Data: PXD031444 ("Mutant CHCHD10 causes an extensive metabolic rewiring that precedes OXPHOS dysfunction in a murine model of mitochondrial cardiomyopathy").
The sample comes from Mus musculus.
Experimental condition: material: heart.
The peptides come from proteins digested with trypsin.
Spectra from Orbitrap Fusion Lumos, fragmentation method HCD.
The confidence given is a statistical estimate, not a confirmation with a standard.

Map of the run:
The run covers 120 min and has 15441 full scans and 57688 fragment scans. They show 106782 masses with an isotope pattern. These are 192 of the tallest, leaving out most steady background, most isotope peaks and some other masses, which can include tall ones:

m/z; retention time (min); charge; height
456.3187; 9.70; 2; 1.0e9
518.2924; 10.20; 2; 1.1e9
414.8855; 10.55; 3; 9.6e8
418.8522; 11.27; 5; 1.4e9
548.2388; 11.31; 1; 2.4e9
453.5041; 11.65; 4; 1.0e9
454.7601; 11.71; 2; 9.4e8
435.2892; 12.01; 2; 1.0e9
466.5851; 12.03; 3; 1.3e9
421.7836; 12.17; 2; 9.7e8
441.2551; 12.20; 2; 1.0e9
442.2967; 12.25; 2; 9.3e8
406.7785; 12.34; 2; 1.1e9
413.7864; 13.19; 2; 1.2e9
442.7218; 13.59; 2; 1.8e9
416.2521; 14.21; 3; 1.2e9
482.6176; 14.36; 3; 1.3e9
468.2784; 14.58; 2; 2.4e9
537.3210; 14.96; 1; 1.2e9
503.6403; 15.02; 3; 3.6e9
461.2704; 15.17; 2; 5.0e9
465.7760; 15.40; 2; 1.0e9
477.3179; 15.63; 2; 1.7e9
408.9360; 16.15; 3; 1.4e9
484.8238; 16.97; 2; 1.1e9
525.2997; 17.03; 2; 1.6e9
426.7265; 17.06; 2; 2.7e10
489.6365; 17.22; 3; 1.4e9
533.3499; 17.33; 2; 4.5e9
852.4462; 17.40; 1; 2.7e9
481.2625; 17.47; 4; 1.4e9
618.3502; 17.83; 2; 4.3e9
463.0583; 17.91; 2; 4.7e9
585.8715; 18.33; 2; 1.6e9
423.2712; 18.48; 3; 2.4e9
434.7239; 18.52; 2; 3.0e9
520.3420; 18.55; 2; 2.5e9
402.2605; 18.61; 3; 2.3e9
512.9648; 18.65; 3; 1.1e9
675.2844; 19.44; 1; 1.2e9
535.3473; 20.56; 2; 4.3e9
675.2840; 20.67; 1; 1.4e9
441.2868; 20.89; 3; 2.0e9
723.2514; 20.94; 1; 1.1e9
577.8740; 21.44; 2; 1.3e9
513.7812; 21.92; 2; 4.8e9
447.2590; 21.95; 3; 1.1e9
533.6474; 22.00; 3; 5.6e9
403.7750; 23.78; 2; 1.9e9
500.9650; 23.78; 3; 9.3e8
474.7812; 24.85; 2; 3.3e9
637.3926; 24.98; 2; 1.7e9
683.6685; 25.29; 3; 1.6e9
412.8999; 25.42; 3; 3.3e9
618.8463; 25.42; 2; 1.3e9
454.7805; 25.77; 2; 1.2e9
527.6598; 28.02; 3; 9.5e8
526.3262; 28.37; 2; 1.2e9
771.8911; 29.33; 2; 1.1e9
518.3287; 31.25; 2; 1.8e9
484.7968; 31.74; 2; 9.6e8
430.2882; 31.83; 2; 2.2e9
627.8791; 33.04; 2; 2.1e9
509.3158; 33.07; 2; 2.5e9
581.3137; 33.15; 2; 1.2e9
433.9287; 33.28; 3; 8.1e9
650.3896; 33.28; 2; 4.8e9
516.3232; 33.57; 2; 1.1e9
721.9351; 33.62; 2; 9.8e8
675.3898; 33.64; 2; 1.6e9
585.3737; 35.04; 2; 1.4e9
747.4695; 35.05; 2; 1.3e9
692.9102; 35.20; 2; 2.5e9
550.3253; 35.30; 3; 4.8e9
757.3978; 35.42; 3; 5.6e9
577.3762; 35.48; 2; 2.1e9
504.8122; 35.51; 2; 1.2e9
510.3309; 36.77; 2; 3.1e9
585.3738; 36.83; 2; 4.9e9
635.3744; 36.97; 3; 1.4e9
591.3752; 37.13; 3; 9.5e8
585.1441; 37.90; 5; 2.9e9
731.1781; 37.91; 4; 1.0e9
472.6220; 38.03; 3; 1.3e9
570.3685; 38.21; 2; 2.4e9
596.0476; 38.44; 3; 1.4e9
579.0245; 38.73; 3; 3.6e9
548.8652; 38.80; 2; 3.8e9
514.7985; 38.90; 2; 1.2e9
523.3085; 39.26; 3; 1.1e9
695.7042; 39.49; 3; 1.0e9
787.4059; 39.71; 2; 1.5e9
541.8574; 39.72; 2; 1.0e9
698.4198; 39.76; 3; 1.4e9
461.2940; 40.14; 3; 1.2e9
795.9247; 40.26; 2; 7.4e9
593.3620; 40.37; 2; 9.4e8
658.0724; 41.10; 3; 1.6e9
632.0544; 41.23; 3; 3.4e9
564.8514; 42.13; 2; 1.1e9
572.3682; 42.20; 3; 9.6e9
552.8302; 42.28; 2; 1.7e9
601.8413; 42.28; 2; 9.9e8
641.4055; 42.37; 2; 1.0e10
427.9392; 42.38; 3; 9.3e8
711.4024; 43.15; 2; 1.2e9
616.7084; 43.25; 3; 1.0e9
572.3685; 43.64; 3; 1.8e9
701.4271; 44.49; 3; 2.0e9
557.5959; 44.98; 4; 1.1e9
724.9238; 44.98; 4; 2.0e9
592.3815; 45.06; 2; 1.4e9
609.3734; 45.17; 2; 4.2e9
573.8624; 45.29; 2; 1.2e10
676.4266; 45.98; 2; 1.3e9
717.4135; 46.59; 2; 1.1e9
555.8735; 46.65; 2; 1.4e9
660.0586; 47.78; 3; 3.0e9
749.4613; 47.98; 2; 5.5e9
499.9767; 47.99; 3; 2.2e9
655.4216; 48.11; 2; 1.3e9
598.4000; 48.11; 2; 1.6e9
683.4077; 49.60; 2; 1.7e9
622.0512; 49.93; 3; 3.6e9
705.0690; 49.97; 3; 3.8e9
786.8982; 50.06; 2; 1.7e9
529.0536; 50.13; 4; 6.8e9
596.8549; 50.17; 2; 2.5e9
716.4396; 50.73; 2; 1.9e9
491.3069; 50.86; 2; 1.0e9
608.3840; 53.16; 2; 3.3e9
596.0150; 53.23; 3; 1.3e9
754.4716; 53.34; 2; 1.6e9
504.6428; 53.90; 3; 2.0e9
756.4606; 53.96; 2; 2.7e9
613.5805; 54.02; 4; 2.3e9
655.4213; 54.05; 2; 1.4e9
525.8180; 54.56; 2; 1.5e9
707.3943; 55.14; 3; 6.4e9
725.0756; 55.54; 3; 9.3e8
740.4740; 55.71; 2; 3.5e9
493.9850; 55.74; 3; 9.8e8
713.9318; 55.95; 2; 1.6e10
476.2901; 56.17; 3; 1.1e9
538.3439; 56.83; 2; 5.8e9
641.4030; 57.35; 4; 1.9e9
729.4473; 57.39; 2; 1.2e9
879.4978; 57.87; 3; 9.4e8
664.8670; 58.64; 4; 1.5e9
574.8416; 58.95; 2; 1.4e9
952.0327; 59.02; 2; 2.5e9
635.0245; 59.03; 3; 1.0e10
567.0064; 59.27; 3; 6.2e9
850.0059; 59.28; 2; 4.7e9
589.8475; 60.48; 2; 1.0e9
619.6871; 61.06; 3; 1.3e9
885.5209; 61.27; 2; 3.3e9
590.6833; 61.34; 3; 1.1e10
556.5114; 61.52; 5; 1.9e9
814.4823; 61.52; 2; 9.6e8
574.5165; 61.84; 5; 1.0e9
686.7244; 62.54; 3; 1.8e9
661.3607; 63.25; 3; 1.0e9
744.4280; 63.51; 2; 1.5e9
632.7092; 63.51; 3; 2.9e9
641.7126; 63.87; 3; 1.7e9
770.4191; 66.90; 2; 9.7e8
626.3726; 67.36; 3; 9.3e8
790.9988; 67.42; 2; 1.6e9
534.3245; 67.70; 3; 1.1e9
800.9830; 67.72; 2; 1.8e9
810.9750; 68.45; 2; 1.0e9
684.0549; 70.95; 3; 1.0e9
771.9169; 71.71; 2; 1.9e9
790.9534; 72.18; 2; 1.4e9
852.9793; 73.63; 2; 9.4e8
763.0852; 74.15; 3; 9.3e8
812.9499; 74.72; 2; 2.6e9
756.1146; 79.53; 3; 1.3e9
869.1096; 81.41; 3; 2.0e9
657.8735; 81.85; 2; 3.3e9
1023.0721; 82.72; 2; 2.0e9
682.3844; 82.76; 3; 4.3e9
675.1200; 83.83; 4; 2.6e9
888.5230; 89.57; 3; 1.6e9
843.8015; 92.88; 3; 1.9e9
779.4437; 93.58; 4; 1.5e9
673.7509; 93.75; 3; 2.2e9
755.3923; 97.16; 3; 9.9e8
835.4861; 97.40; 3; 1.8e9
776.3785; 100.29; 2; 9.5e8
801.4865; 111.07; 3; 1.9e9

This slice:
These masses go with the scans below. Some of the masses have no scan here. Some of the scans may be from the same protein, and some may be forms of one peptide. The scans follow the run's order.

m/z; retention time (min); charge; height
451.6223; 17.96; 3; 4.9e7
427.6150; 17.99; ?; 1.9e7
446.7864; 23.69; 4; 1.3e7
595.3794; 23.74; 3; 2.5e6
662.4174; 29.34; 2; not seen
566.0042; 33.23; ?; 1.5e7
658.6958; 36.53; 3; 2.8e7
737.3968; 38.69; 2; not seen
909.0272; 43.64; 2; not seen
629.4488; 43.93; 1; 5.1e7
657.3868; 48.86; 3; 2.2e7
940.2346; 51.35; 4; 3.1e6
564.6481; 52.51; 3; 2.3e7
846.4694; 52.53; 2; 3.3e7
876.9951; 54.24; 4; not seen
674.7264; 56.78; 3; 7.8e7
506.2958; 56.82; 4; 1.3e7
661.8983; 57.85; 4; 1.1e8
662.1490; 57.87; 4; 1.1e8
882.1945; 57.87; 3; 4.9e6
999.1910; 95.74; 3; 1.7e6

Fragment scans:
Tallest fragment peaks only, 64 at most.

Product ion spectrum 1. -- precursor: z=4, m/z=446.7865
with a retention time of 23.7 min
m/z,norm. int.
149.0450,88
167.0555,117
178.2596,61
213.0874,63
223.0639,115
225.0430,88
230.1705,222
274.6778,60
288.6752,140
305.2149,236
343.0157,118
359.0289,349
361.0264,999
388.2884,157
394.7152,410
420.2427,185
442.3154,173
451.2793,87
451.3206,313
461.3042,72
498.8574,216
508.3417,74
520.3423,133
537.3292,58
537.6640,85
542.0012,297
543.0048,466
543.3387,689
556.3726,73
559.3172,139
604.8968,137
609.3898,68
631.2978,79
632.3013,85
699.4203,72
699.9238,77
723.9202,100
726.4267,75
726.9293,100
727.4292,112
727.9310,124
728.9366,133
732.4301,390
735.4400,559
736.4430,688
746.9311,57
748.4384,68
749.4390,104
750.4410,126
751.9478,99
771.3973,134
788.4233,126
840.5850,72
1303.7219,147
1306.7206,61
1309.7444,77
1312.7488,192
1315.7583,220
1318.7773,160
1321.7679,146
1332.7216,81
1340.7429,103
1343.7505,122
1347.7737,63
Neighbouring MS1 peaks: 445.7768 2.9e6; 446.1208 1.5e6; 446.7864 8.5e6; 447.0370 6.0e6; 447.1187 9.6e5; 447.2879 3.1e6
Peak assignments:
288.6752 → b2^2
305.2149 → intact tag
394.7152 → b4^2
420.2427 → b1
442.3154 → y2^2
451.3206 → y1
498.8574 → y3^2
556.3726 → y4^2
559.3172 → b2-NH3
604.8968 → y5^2
771.3973 → b4-NH3
788.4233 → b4
Call: (tmtpro)-DRPDIK(tmtpro)K(tmtpro) [0.99]
Source protein: Nebulette (Nebl, B7ZCI2) (or a close relative)

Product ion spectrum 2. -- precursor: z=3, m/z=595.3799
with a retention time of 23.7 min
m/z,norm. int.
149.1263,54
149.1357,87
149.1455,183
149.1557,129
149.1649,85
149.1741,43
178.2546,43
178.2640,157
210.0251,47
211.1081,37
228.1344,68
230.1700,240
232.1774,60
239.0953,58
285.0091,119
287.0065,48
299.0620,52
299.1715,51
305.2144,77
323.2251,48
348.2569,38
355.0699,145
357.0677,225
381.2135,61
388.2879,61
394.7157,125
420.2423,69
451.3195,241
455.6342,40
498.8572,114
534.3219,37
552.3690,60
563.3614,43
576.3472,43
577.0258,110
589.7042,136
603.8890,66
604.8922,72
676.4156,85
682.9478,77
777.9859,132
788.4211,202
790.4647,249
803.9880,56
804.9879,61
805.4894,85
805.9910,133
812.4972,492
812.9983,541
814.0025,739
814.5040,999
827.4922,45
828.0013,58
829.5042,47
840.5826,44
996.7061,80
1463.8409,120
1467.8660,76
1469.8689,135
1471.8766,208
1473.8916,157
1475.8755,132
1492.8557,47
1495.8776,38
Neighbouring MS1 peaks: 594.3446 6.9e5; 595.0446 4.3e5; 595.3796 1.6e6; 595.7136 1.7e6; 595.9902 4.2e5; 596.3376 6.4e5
Same neutral mass as scan 1, at another charge and at about the same time. The peaks in common include that scan's b1, b4, b4^2, y1, y3^2 and y5^2.
Peak assignments:
305.2144 → intact tag
394.7157 → b4^2
420.2423 → b1
451.3195 → y1
455.6342 → y6^3
498.8572 → y3^2
576.3472 → b2
589.7042 → precursor-NH3^3
604.8922 → y5^2
682.9478 → y6^2
788.4211 → b4
996.7061 → y3
Call: (tmtpro)-DRPDIK(tmtpro)K(tmtpro) [0.90]
Source protein: Nebulette (Nebl, B7ZCI2) (or a close relative)

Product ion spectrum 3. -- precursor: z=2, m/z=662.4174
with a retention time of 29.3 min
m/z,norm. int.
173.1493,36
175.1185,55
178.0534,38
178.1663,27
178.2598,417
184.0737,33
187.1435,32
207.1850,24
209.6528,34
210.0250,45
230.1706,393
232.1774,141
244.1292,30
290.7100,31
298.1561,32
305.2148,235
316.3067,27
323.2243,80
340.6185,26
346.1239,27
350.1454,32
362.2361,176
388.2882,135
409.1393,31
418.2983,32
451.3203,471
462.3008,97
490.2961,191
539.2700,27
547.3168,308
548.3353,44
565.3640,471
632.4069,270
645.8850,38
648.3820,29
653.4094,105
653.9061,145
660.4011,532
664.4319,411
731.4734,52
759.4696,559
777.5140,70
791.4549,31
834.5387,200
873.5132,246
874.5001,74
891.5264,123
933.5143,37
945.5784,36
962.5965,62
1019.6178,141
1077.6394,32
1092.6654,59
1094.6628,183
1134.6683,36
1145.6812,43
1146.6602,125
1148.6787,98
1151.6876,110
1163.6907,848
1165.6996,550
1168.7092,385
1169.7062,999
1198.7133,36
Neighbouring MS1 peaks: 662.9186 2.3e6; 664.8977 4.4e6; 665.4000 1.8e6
Peak assignments:
305.2148 → intact tag
362.2361 → b1
451.3203 → y1
462.3008 → a2
490.2961 → b2
547.3168 → b3
548.3353 → y2-NH3
565.3640 → y2
632.4069 → a4
653.4094 → precursor-H2O^2
653.9061 → precursor-NH3^2
660.4011 → b4
664.4319 → y3
731.4734 → a5
759.4696 → b5
777.5140 → y4
834.5387 → y5
873.5132 → b6
945.5784 → y6-NH3
962.5965 → y6
Call: (tmtpro)-GQGIVNK(tmtpro) [0.99]
Source protein: Nebulette (Nebl, B7ZCI2)

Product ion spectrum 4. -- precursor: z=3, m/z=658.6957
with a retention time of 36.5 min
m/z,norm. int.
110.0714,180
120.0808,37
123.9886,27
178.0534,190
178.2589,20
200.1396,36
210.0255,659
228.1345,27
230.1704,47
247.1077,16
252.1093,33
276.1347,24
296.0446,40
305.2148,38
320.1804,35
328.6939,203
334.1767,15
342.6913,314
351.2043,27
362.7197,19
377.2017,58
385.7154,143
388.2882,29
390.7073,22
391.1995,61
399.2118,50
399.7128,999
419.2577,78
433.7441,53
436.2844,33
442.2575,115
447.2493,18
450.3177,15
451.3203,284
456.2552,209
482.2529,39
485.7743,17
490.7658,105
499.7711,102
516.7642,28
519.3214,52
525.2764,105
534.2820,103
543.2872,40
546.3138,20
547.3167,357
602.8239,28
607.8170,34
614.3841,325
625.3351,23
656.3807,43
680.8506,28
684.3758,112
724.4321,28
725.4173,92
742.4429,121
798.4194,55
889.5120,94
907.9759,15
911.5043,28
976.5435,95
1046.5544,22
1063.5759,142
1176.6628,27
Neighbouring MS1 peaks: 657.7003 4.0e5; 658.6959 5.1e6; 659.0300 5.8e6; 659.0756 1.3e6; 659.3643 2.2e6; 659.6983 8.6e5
Peak assignments:
110.0714 → Imm-H
120.0808 → Imm-F
200.1396 → int(NI-CO)
228.1345 → int(NI)
252.1093 → int(HN)
276.1347 → int(FQ)
305.2148 → intact tag
334.1767 → b3-NH3^2
342.6913 → b3^2
390.7073 → b4-H2O^2
391.1995 → b4-NH3^2
399.7128 → b4^2
419.2577 → b1
447.2493 → b5-H2O^2
451.3203 → y1
456.2552 → b5^2
490.7658 → b6-H2O^2
499.7711 → b6^2
519.3214 → a2
534.2820 → b7-H2O^2
543.2872 → b7^2
547.3167 → b2
607.8170 → b8-H2O^2
614.3841 → y2
656.3807 → a3
680.8506 → b9^2
684.3758 → b3
724.4321 → y3-H2O
725.4173 → y3-NH3
742.4429 → y3
798.4194 → b4
889.5120 → y4
911.5043 → b5
976.5435 → y5
1046.5544 → y6-NH3
1063.5759 → y6
1176.6628 → y7
Call: (tmtpro)-NQHNISSFQYK(tmtpro) [0.99]
Source protein: a variant or close relative of Nebulette (Nebl, B7ZCI2)

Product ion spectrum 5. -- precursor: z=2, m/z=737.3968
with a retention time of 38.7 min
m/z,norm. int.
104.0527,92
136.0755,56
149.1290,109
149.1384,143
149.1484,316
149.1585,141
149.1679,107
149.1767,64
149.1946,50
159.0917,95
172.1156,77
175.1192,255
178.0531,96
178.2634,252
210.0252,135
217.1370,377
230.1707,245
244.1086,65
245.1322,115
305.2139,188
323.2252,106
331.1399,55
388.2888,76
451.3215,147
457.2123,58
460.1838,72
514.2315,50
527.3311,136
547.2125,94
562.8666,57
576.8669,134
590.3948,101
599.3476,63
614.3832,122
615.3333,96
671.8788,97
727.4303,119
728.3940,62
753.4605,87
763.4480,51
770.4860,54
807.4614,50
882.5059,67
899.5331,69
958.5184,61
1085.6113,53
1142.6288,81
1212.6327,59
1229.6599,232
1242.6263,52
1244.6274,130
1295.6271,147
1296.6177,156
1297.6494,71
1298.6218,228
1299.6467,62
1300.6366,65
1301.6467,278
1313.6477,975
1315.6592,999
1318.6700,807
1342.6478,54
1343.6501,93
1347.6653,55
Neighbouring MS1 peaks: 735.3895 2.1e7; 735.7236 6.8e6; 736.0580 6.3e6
Peak assignments:
104.0527 → Imm-M
136.0755 → Imm-Y
159.0917 → Imm-W
175.1192 → y1
217.1370 → a2
245.1322 → b2
305.2139 → intact tag
331.1399 → int(SGW)
460.1838 → int(SGWE)
590.3948 → y2-NH3
615.3333 → y7^2
671.8788 → y8^2
728.3940 → precursor-H2O^2
753.4605 → y3-NH3
770.4860 → y3
882.5059 → y4-NH3
899.5331 → y4
1085.6113 → y5
1142.6288 → y6
1212.6327 → y7-NH3
1229.6599 → y7
Call: MLSGWEYK(tmtpro)R [0.99]
Source protein: Nebulette (Nebl, B7ZCI2)

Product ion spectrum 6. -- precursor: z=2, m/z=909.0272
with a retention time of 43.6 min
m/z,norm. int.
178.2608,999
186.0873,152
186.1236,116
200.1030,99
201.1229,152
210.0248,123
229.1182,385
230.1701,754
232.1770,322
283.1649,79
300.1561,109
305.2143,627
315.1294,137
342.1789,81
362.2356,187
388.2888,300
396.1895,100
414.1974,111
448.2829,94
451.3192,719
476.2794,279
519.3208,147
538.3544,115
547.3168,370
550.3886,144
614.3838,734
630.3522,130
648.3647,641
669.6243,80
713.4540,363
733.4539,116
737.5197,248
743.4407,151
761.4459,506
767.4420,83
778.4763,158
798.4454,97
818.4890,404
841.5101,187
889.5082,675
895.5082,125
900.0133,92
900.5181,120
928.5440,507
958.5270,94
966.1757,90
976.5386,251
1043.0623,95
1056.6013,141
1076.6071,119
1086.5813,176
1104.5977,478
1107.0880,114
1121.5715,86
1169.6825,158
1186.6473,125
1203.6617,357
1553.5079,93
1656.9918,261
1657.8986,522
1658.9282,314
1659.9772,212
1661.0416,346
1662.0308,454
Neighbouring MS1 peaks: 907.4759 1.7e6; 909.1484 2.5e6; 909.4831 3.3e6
Peak assignments:
186.0873 → int(NA)
305.2143 → intact tag
362.2356 → b1
448.2829 → a2
476.2794 → b2
519.3208 → a3
547.3168 → b3
614.3838 → y2
630.3522 → b4-H2O
648.3647 → b4
713.4540 → y3
733.4539 → a5
743.4407 → b5-H2O
761.4459 → b5
818.4890 → b10^2
841.5101 → y4
889.5082 → b6
900.0133 → precursor-H2O^2
900.5181 → precursor-NH3^2
928.5440 → y5
958.5270 → b7-H2O
976.5386 → b7
1056.6013 → y6
1076.6071 → a8
1086.5813 → b8-H2O
1104.5977 → b8
1169.6825 → y7
1186.6473 → b9-NH3
1203.6617 → b9
Call: (tmtpro)-GNATLQSQVK(tmtpro)Y [0.99]
Source protein: Nebulette (Nebl, B7ZCI2)

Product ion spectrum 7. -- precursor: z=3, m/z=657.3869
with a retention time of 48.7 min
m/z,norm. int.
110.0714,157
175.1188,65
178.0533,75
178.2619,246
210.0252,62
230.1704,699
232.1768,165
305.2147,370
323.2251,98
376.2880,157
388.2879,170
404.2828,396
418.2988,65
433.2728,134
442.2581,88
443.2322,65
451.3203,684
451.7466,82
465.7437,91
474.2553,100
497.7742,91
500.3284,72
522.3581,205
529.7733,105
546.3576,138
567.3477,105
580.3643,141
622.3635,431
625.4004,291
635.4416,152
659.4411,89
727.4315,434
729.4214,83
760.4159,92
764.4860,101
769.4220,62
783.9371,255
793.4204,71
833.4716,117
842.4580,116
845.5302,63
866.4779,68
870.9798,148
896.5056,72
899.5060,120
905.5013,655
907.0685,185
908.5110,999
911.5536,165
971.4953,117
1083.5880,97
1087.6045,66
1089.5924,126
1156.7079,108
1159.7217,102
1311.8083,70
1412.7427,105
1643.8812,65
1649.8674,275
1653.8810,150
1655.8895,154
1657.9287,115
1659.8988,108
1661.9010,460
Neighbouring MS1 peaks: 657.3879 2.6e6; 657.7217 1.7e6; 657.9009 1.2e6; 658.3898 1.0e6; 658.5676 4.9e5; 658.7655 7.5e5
Peak assignments:
305.2147 → intact tag
376.2880 → a1
404.2828 → b1
451.3203 → y1
500.3284 → b3^2
567.3477 → b2
580.3643 → y2
622.3635 → b5^2
727.4315 → y3
760.4159 → b7^2
783.9371 → y7^2
842.4580 → y4
971.4953 → y5
Call: (tmtpro)-VYK(tmtpro)EDFEK(tmtpro) [0.99]
Source protein: Nebulette (Nebl, B7ZCI2)

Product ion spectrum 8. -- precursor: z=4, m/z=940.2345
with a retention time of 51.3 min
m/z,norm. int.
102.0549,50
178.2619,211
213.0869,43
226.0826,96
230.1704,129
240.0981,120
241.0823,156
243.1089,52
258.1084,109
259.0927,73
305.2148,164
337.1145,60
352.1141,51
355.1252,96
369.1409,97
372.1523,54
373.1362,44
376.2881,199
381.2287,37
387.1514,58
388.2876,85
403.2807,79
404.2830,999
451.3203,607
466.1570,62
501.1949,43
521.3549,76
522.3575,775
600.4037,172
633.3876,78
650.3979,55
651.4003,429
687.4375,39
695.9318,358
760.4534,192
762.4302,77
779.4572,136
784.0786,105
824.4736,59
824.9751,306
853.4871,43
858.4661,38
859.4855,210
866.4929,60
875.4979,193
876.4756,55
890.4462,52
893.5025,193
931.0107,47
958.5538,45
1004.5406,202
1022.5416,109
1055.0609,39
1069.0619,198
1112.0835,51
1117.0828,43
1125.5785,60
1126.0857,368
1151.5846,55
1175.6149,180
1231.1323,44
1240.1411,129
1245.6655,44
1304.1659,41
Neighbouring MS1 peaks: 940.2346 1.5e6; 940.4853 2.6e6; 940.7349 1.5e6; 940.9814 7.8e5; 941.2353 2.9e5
Peak assignments:
102.0549 → Imm-E
240.0981 → int(EQ-H2O)
241.0823 → int(EE-H2O)
243.1089 → int(NQ)
258.1084 → int(EQ)
259.0927 → int(EE)
305.2148 → intact tag
355.1252 → int(EEN-H2O)
369.1409 → int(EQE-H2O)
372.1523 → int(ENQ)
373.1362 → int(EEN)
376.2881 → a1
381.2287 → y4-H2O^2
387.1514 → int(EQE)
404.2830 → b1
451.3203 → y1
501.1949 → int(QEEN)
522.3575 → y2
600.4037 → b3
633.3876 → y3-H2O
651.4003 → y3
687.4375 → b4
695.9318 → b8^2
760.4534 → b9^2
762.4302 → y4-NH3
779.4572 → y4
824.9751 → b10^2
859.4855 → b6
866.4929 → b11-H2O^2
875.4979 → b11^2
876.4756 → y5-NH3
893.5025 → y5
931.0107 → b12-H2O^2
958.5538 → b7
1004.5406 → b13^2
1022.5416 → y6
1069.0619 → b14^2
1117.0828 → b15-H2O^2
1126.0857 → b15^2
1151.5846 → y7
1175.6149 → b16^2
1231.1323 → b17-H2O^2
1240.1411 → b17^2
1304.1659 → b18^2
Call: (tmtpro)-VPVSGDVK(tmtpro)EETEEENVEQEENQEAK(tmtpro) [0.99]
Source protein: Nebulette (Nebl, B7ZCI2)

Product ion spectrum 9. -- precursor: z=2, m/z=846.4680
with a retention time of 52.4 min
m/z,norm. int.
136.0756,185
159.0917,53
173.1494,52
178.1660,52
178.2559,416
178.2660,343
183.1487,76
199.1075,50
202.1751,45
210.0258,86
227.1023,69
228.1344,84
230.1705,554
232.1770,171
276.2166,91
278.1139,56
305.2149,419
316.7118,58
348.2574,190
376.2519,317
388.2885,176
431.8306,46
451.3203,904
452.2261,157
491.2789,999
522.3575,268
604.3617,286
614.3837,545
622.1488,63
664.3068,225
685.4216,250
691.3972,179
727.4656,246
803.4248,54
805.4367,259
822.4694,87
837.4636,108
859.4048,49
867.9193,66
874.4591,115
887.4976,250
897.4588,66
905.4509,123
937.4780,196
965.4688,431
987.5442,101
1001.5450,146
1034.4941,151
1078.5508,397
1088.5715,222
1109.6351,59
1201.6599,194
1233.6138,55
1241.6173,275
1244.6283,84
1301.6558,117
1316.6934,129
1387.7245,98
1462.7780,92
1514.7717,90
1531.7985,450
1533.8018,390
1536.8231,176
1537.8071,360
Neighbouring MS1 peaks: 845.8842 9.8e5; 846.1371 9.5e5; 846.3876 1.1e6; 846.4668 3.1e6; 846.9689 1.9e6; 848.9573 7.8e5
Peak assignments:
136.0756 → Imm-Y
305.2149 → intact tag
348.2574 → a1
376.2519 → b1
451.3203 → y1
491.2789 → b2
604.3617 → b3
614.3837 → y2
691.3972 → b4
727.4656 → y3
805.4367 → b5
837.4636 → precursor-H2O^2
887.4976 → y4
937.4780 → a6
965.4688 → b6
1001.5450 → y5
1078.5508 → b7
1088.5715 → y6
1201.6599 → y7
1241.6173 → b8
1316.6934 → y8
Call: (tmtpro)-ADLSNC(cam)LYK(tmtpro) [0.99]
Source protein: Nebulette (Nebl, B7ZCI2)

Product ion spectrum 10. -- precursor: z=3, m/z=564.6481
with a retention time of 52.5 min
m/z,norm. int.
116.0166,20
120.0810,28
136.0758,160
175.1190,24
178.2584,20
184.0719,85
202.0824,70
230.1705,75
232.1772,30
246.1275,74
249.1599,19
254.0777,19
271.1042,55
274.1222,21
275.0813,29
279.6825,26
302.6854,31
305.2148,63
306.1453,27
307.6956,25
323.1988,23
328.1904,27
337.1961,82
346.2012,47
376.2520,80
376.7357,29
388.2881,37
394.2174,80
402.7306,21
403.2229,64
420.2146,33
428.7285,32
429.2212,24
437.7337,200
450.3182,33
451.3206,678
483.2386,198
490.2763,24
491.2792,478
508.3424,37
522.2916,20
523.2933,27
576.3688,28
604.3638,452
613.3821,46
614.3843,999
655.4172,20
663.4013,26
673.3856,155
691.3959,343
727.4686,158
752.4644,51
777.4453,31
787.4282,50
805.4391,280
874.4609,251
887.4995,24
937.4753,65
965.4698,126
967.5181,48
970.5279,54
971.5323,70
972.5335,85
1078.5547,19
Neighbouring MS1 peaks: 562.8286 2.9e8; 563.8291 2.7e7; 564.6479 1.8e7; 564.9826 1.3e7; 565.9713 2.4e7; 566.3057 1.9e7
The same neutral mass as scan 9, in a different charge state and at about the same time. The peaks in common include scan 9's b4, b5, b6, b7, y1, y2, y3 and y4.
Peak assignments:
136.0758 → Imm-Y
184.0719 → int(SN-H2O)
202.0824 → int(SN)
246.1275 → int(C(cam)L-CO)
274.1222 → int(C(cam)L)
275.0813 → int(NC(cam))
305.2148 → intact tag
307.6956 → y2^2
376.2520 → b1
451.3206 → y1
491.2792 → b2
576.3688 → a3
604.3638 → b3
614.3843 → y2
663.4013 → a4
673.3856 → b4-H2O
691.3959 → b4
727.4686 → y3
777.4453 → a5
787.4282 → b5-H2O
805.4391 → b5
887.4995 → y4
937.4753 → a6
965.4698 → b6
1078.5547 → b7
Call: (tmtpro)-ADLSNC(cam)LYK(tmtpro) [0.99]
Source protein: Nebulette (Nebl, B7ZCI2)

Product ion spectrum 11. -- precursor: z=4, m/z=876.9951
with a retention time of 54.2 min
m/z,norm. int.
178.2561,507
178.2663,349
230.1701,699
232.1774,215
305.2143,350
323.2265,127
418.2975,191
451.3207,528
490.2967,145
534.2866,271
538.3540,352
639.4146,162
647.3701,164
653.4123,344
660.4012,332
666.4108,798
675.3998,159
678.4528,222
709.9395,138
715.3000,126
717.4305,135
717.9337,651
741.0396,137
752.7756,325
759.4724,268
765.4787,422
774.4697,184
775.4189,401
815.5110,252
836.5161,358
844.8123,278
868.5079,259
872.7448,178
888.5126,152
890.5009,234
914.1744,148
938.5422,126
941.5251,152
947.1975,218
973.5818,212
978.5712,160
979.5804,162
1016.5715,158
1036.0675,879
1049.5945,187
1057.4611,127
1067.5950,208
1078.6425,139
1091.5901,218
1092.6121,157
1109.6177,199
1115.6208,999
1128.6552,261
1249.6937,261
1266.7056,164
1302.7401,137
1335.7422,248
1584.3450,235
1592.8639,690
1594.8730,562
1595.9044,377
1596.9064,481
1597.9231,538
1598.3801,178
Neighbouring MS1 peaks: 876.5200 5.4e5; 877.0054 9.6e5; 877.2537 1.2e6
Relative to scan 3, this peptide measures about 2181.13 Da heavier. Shared peaks include that scan's b2, b4, b5 and y1.
Peak assignments:
305.2143 → intact tag
451.3207 → y1
490.2967 → b2
538.3540 → y2
653.4123 → b7^2
660.4012 → b4
666.4108 → y4
717.9337 → b8^2
752.7756 → b16^3
759.4724 → b5
765.4787 → y5
836.5161 → y6
844.8123 → b18^3
872.7448 → precursor-NH3^4
890.5009 → b19^3
914.1744 → b20^3
947.1975 → b21^3
973.5818 → y7
1036.0675 → y17^2
1091.5901 → y18-H2O^2
1128.6552 → b16^2
1249.6937 → y9
1266.7056 → b18^2
Call: (tmtpro)-GQGIVNK(tmtpro)EPSVIGRPDFEHAVGASK(tmtpro) [0.90]
Source protein: Nebulette (Nebl, B7ZCI2)
Likely interfering peptide: (tmtpro)-IGAEVYHNLK(tmtpro), 2+, precursor 876.52. Ions: b4 675.3998, y3 678.4528, b5 774.4697, y4 815.5110, y5 978.5712

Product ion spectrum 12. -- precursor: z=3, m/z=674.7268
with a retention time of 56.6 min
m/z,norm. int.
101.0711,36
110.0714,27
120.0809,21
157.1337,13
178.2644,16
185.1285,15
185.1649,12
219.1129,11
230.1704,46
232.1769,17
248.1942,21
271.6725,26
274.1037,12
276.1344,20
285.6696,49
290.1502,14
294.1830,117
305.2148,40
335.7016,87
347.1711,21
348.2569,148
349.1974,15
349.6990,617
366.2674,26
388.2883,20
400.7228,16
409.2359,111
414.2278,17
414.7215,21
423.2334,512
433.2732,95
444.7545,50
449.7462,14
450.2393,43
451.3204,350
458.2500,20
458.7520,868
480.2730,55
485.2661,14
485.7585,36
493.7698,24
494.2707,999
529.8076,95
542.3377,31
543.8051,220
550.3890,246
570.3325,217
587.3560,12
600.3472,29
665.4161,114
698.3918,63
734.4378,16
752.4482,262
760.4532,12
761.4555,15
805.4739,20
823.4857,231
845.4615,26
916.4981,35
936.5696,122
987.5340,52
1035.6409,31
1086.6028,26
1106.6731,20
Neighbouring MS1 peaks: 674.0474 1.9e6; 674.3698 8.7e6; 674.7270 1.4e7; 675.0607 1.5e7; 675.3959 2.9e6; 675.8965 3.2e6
Peak assignments:
101.0711 → Imm-Q
110.0714 → Imm-H
120.0809 → Imm-F
157.1337 → int(LA-CO)
185.1285 → int(LA)
219.1129 → int(FA)
274.1037 → int(ASD)
276.1344 → int(QF)
285.6696 → b2^2
290.1502 → int(FAA)
305.2148 → intact tag
347.1711 → int(QFA)
349.6990 → b3^2
414.2278 → b4-H2O^2
414.7215 → b4-NH3^2
423.2334 → b4^2
433.2732 → b1
449.7462 → b5-H2O^2
450.2393 → b5-NH3^2
451.3204 → y1
458.7520 → b5^2
485.2661 → b6-H2O^2
485.7585 → b6-NH3^2
494.2707 → b6^2
542.3377 → a2
543.8051 → b7^2
550.3890 → y2
570.3325 → b2
600.3472 → b8^2
665.4161 → y3
698.3918 → b3
734.4378 → y4-H2O
752.4482 → y4
805.4739 → y5-H2O
823.4857 → y5
845.4615 → b4
916.4981 → b5
936.5696 → y6
987.5340 → b6
1035.6409 → y7
1086.6028 → b7
1106.6731 → y8
Call: (tmtpro)-QHQFAAVLASDVK(tmtpro) [0.99]
Source protein: Nebulette (Nebl, B7ZCI2)

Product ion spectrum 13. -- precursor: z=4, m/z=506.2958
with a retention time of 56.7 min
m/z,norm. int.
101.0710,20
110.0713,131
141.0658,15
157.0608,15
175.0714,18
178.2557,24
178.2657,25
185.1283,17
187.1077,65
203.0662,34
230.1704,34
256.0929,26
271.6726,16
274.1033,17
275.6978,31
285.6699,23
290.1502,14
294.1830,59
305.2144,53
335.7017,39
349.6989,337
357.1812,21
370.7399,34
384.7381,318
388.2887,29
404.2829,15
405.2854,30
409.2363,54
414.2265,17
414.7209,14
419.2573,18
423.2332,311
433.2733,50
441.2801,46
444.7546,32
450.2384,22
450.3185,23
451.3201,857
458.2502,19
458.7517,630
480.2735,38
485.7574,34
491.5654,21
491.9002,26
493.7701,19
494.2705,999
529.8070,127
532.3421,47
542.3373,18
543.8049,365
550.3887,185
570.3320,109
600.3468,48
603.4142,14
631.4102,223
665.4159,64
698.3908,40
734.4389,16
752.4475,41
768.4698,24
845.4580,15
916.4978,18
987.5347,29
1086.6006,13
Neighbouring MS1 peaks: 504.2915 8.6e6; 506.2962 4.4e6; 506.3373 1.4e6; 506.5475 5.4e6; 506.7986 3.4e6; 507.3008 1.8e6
The same neutral mass as scan 12, in a different charge state and at about the same time. Shared peaks include that scan's b6^2, b7, b7^2, b8^2, y1, y2, y3 and y4.
Peak assignments:
101.0710 → Imm-Q
110.0713 → Imm-H
175.0714 → int(SD-CO)
185.1283 → int(LA)
203.0662 → int(SD)
256.0929 → int(ASD-H2O)
274.1033 → int(ASD)
275.6978 → y2^2
285.6699 → b2^2
290.1502 → int(FAA)
305.2144 → intact tag
349.6989 → b3^2
414.2265 → b4-H2O^2
414.7209 → b4-NH3^2
423.2332 → b4^2
433.2733 → b1
450.2384 → b5-NH3^2
451.3201 → y1
458.7517 → b5^2
485.7574 → b6-NH3^2
494.2705 → b6^2
542.3373 → a2
543.8049 → b7^2
550.3887 → y2
570.3320 → b2
600.3468 → b8^2
665.4159 → y3
698.3908 → b3
734.4389 → y4-H2O
752.4475 → y4
845.4580 → b4
916.4978 → b5
987.5347 → b6
1086.6006 → b7
Call: (tmtpro)-QHQFAAVLASDVK(tmtpro) [0.99]
Source protein: Nebulette (Nebl, B7ZCI2)

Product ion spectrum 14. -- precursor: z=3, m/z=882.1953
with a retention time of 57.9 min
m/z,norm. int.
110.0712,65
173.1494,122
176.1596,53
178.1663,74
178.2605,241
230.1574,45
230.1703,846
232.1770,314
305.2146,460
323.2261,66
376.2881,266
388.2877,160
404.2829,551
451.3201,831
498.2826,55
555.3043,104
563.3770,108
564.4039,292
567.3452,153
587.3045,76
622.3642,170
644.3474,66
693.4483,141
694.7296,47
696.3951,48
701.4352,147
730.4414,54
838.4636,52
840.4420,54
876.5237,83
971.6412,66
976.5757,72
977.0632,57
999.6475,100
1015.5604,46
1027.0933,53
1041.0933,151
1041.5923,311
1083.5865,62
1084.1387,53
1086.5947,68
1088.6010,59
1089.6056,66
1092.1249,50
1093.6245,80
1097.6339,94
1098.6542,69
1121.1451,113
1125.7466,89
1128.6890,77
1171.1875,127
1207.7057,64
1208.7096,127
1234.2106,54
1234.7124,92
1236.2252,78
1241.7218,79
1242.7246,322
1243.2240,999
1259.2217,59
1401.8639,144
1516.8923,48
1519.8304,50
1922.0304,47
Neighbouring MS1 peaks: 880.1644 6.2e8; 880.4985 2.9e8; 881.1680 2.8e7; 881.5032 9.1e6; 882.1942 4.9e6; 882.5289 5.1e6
Against scan 7, the neutral mass is about 674.43 Da heavier. The peaks in common include that scan's b1, b2, b5^2 and y1. Moved by the same mass, divided by the ion's charge: scan 7's b7^2 to 1097.6339 (b10^2 here), y3 to 1401.8639 (y6 here), y4 to 1516.8923 (y7 here), y7^2 to 1121.1451 (y10^2 here).
Peak assignments:
305.2146 → intact tag
376.2881 → a1
404.2829 → b1
451.3201 → y1
563.3770 → y4^2
564.4039 → y2
567.3452 → b2
622.3642 → b5^2
693.4483 → y3
701.4352 → y6^2
838.4636 → int(FEK(tmtpro)E)
840.4420 → int(YK(tmtpro)ED)
876.5237 → precursor-NH3^3
971.6412 → a3
976.5757 → b8^2
999.6475 → b3
1041.0933 → b9^2
1041.5923 → b9^2+i
1097.6339 → b10^2
1121.1451 → y10^2
1125.7466 → y4
1128.6890 → b4
1401.8639 → y6
1516.8923 → y7
1519.8304 → b7
Call: (tmtpro)-VYK(tmtpro)EDFEK(tmtpro)EIK(tmtpro) [0.99]
Source protein: Nebulette (Nebl, B7ZCI2)

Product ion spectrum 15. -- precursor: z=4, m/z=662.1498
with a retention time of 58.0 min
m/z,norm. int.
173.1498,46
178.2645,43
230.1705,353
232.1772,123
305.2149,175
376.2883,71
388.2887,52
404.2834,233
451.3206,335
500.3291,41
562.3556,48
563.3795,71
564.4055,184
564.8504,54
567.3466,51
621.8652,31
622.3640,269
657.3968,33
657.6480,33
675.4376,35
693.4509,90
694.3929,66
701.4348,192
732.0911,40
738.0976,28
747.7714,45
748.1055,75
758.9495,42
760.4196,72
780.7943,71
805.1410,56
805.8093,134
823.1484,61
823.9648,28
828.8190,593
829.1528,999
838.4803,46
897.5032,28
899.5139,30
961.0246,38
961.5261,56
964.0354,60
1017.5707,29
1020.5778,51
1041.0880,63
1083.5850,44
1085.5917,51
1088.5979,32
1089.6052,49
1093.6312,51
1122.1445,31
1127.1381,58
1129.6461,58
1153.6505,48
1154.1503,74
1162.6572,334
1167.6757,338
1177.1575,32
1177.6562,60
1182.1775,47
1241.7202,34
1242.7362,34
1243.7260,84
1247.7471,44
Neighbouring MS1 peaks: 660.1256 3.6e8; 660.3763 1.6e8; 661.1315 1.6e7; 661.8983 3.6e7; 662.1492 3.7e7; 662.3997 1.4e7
Peak assignments:
305.2149 → intact tag
376.2883 → a1
404.2834 → b1
451.3206 → y1
500.3291 → b3^2
563.3795 → y4^2
564.4055 → y2
564.8504 → b4^2
567.3466 → b2
622.3640 → b5^2
657.3968 → precursor-H2O^4
657.6480 → precursor-NH3^4
675.4376 → y3-H2O
693.4509 → y3
694.3929 → b9^3
701.4348 → y6^2
732.0911 → b10^3
747.7714 → y10^3
748.1055 → y10^3+i
758.9495 → y7^2
760.4196 → b7^2
1041.0880 → b9^2
1243.7260 → b5
Call: (tmtpro)-VYK(tmtpro)EDFEK(tmtpro)EIK(tmtpro) isolated at M+1 [0.99]
Source protein: Nebulette (Nebl, B7ZCI2)

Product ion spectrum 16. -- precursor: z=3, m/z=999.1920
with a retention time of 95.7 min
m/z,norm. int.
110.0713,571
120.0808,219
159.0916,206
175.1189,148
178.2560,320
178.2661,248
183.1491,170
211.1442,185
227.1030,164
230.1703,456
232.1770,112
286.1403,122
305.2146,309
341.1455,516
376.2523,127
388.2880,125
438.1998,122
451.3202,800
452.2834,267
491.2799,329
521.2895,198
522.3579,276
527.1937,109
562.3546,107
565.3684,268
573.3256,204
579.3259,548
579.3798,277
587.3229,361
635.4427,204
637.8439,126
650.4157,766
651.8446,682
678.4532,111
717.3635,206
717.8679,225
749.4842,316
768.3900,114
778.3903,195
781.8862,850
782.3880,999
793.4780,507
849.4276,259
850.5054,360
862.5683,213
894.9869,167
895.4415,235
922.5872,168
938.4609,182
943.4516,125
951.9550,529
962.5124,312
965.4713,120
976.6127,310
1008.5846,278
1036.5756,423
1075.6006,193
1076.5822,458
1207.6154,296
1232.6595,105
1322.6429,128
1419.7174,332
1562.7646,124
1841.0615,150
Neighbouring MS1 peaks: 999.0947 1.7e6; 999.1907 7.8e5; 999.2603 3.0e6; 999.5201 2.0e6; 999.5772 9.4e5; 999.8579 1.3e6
Compared with scan 10, this peptide measures about 1303.63 Da heavier. The peaks in common include that scan's b1, b2 and b6.
Peak assignments:
120.0808 → Imm-F
175.1189 → y1
305.2146 → intact tag
376.2523 → b1
491.2799 → b2
579.3259 → y5
965.4713 → b6
1076.5822 → y10
1207.6154 → y11
1322.6429 → y12
Call: (tmtpro)-ADLSNC(cam)LYK(tmtpro)DMPATIDSVFAR [0.90]
Source protein: Nebulette (Nebl, B7ZCI2)
Likely interfering peptide: (tmtpro)-FILDGWHEMEPENPLFQPSPSM(ox)NNLVAQK(tmtpro), 4+, precursor 999.01. Ions: y1 451.3202, b2 565.3684, y2 579.3798, y3 650.4157, b3 678.4532, y4 749.4842, b4 793.4780, b5 850.5054, y5 862.5683, y6 976.6127, b6 1036.5756, b10 1562.7646

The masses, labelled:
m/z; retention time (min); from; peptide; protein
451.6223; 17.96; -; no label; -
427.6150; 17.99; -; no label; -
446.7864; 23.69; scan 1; (tmtpro)-DRPDIK(tmtpro)K(tmtpro); Nebl (or a close relative)
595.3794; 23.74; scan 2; (tmtpro)-DRPDIK(tmtpro)K(tmtpro); Nebl (or a close relative)
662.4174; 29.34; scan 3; (tmtpro)-GQGIVNK(tmtpro); Nebl
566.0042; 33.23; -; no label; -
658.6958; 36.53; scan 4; (tmtpro)-NQHNISSFQYK(tmtpro); a variant or close relative of Nebl
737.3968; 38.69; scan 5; MLSGWEYK(tmtpro)R; Nebl
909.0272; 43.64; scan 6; (tmtpro)-GNATLQSQVK(tmtpro)Y; Nebl
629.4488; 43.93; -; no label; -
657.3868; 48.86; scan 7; (tmtpro)-VYK(tmtpro)EDFEK(tmtpro); Nebl
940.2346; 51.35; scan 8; (tmtpro)-VPVSGDVK(tmtpro)EETEEENVEQEENQEAK(tmtpro); Nebl
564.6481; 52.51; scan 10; (tmtpro)-ADLSNC(cam)LYK(tmtpro); Nebl
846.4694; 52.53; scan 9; (tmtpro)-ADLSNC(cam)LYK(tmtpro); Nebl
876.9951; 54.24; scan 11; (tmtpro)-GQGIVNK(tmtpro)EPSVIGRPDFEHAVGASK(tmtpro); Nebl
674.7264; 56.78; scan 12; (tmtpro)-QHQFAAVLASDVK(tmtpro); Nebl
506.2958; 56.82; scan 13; (tmtpro)-QHQFAAVLASDVK(tmtpro); Nebl
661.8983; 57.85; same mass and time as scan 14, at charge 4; (tmtpro)-VYK(tmtpro)EDFEK(tmtpro)EIK(tmtpro); Nebl
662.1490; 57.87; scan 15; (tmtpro)-VYK(tmtpro)EDFEK(tmtpro)EIK(tmtpro) isolated at M+1; Nebl
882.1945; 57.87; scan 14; (tmtpro)-VYK(tmtpro)EDFEK(tmtpro)EIK(tmtpro); Nebl
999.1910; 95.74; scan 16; (tmtpro)-ADLSNC(cam)LYK(tmtpro)DMPATIDSVFAR; Nebl

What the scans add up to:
- Scans 1, 2, 3, 4, 5, 6, 7, 8, 9, 10, 11, 12, 13, 14, 15 and 16: 12 peptides of Nebulette (Nebl, B7ZCI2) or of its close relatives.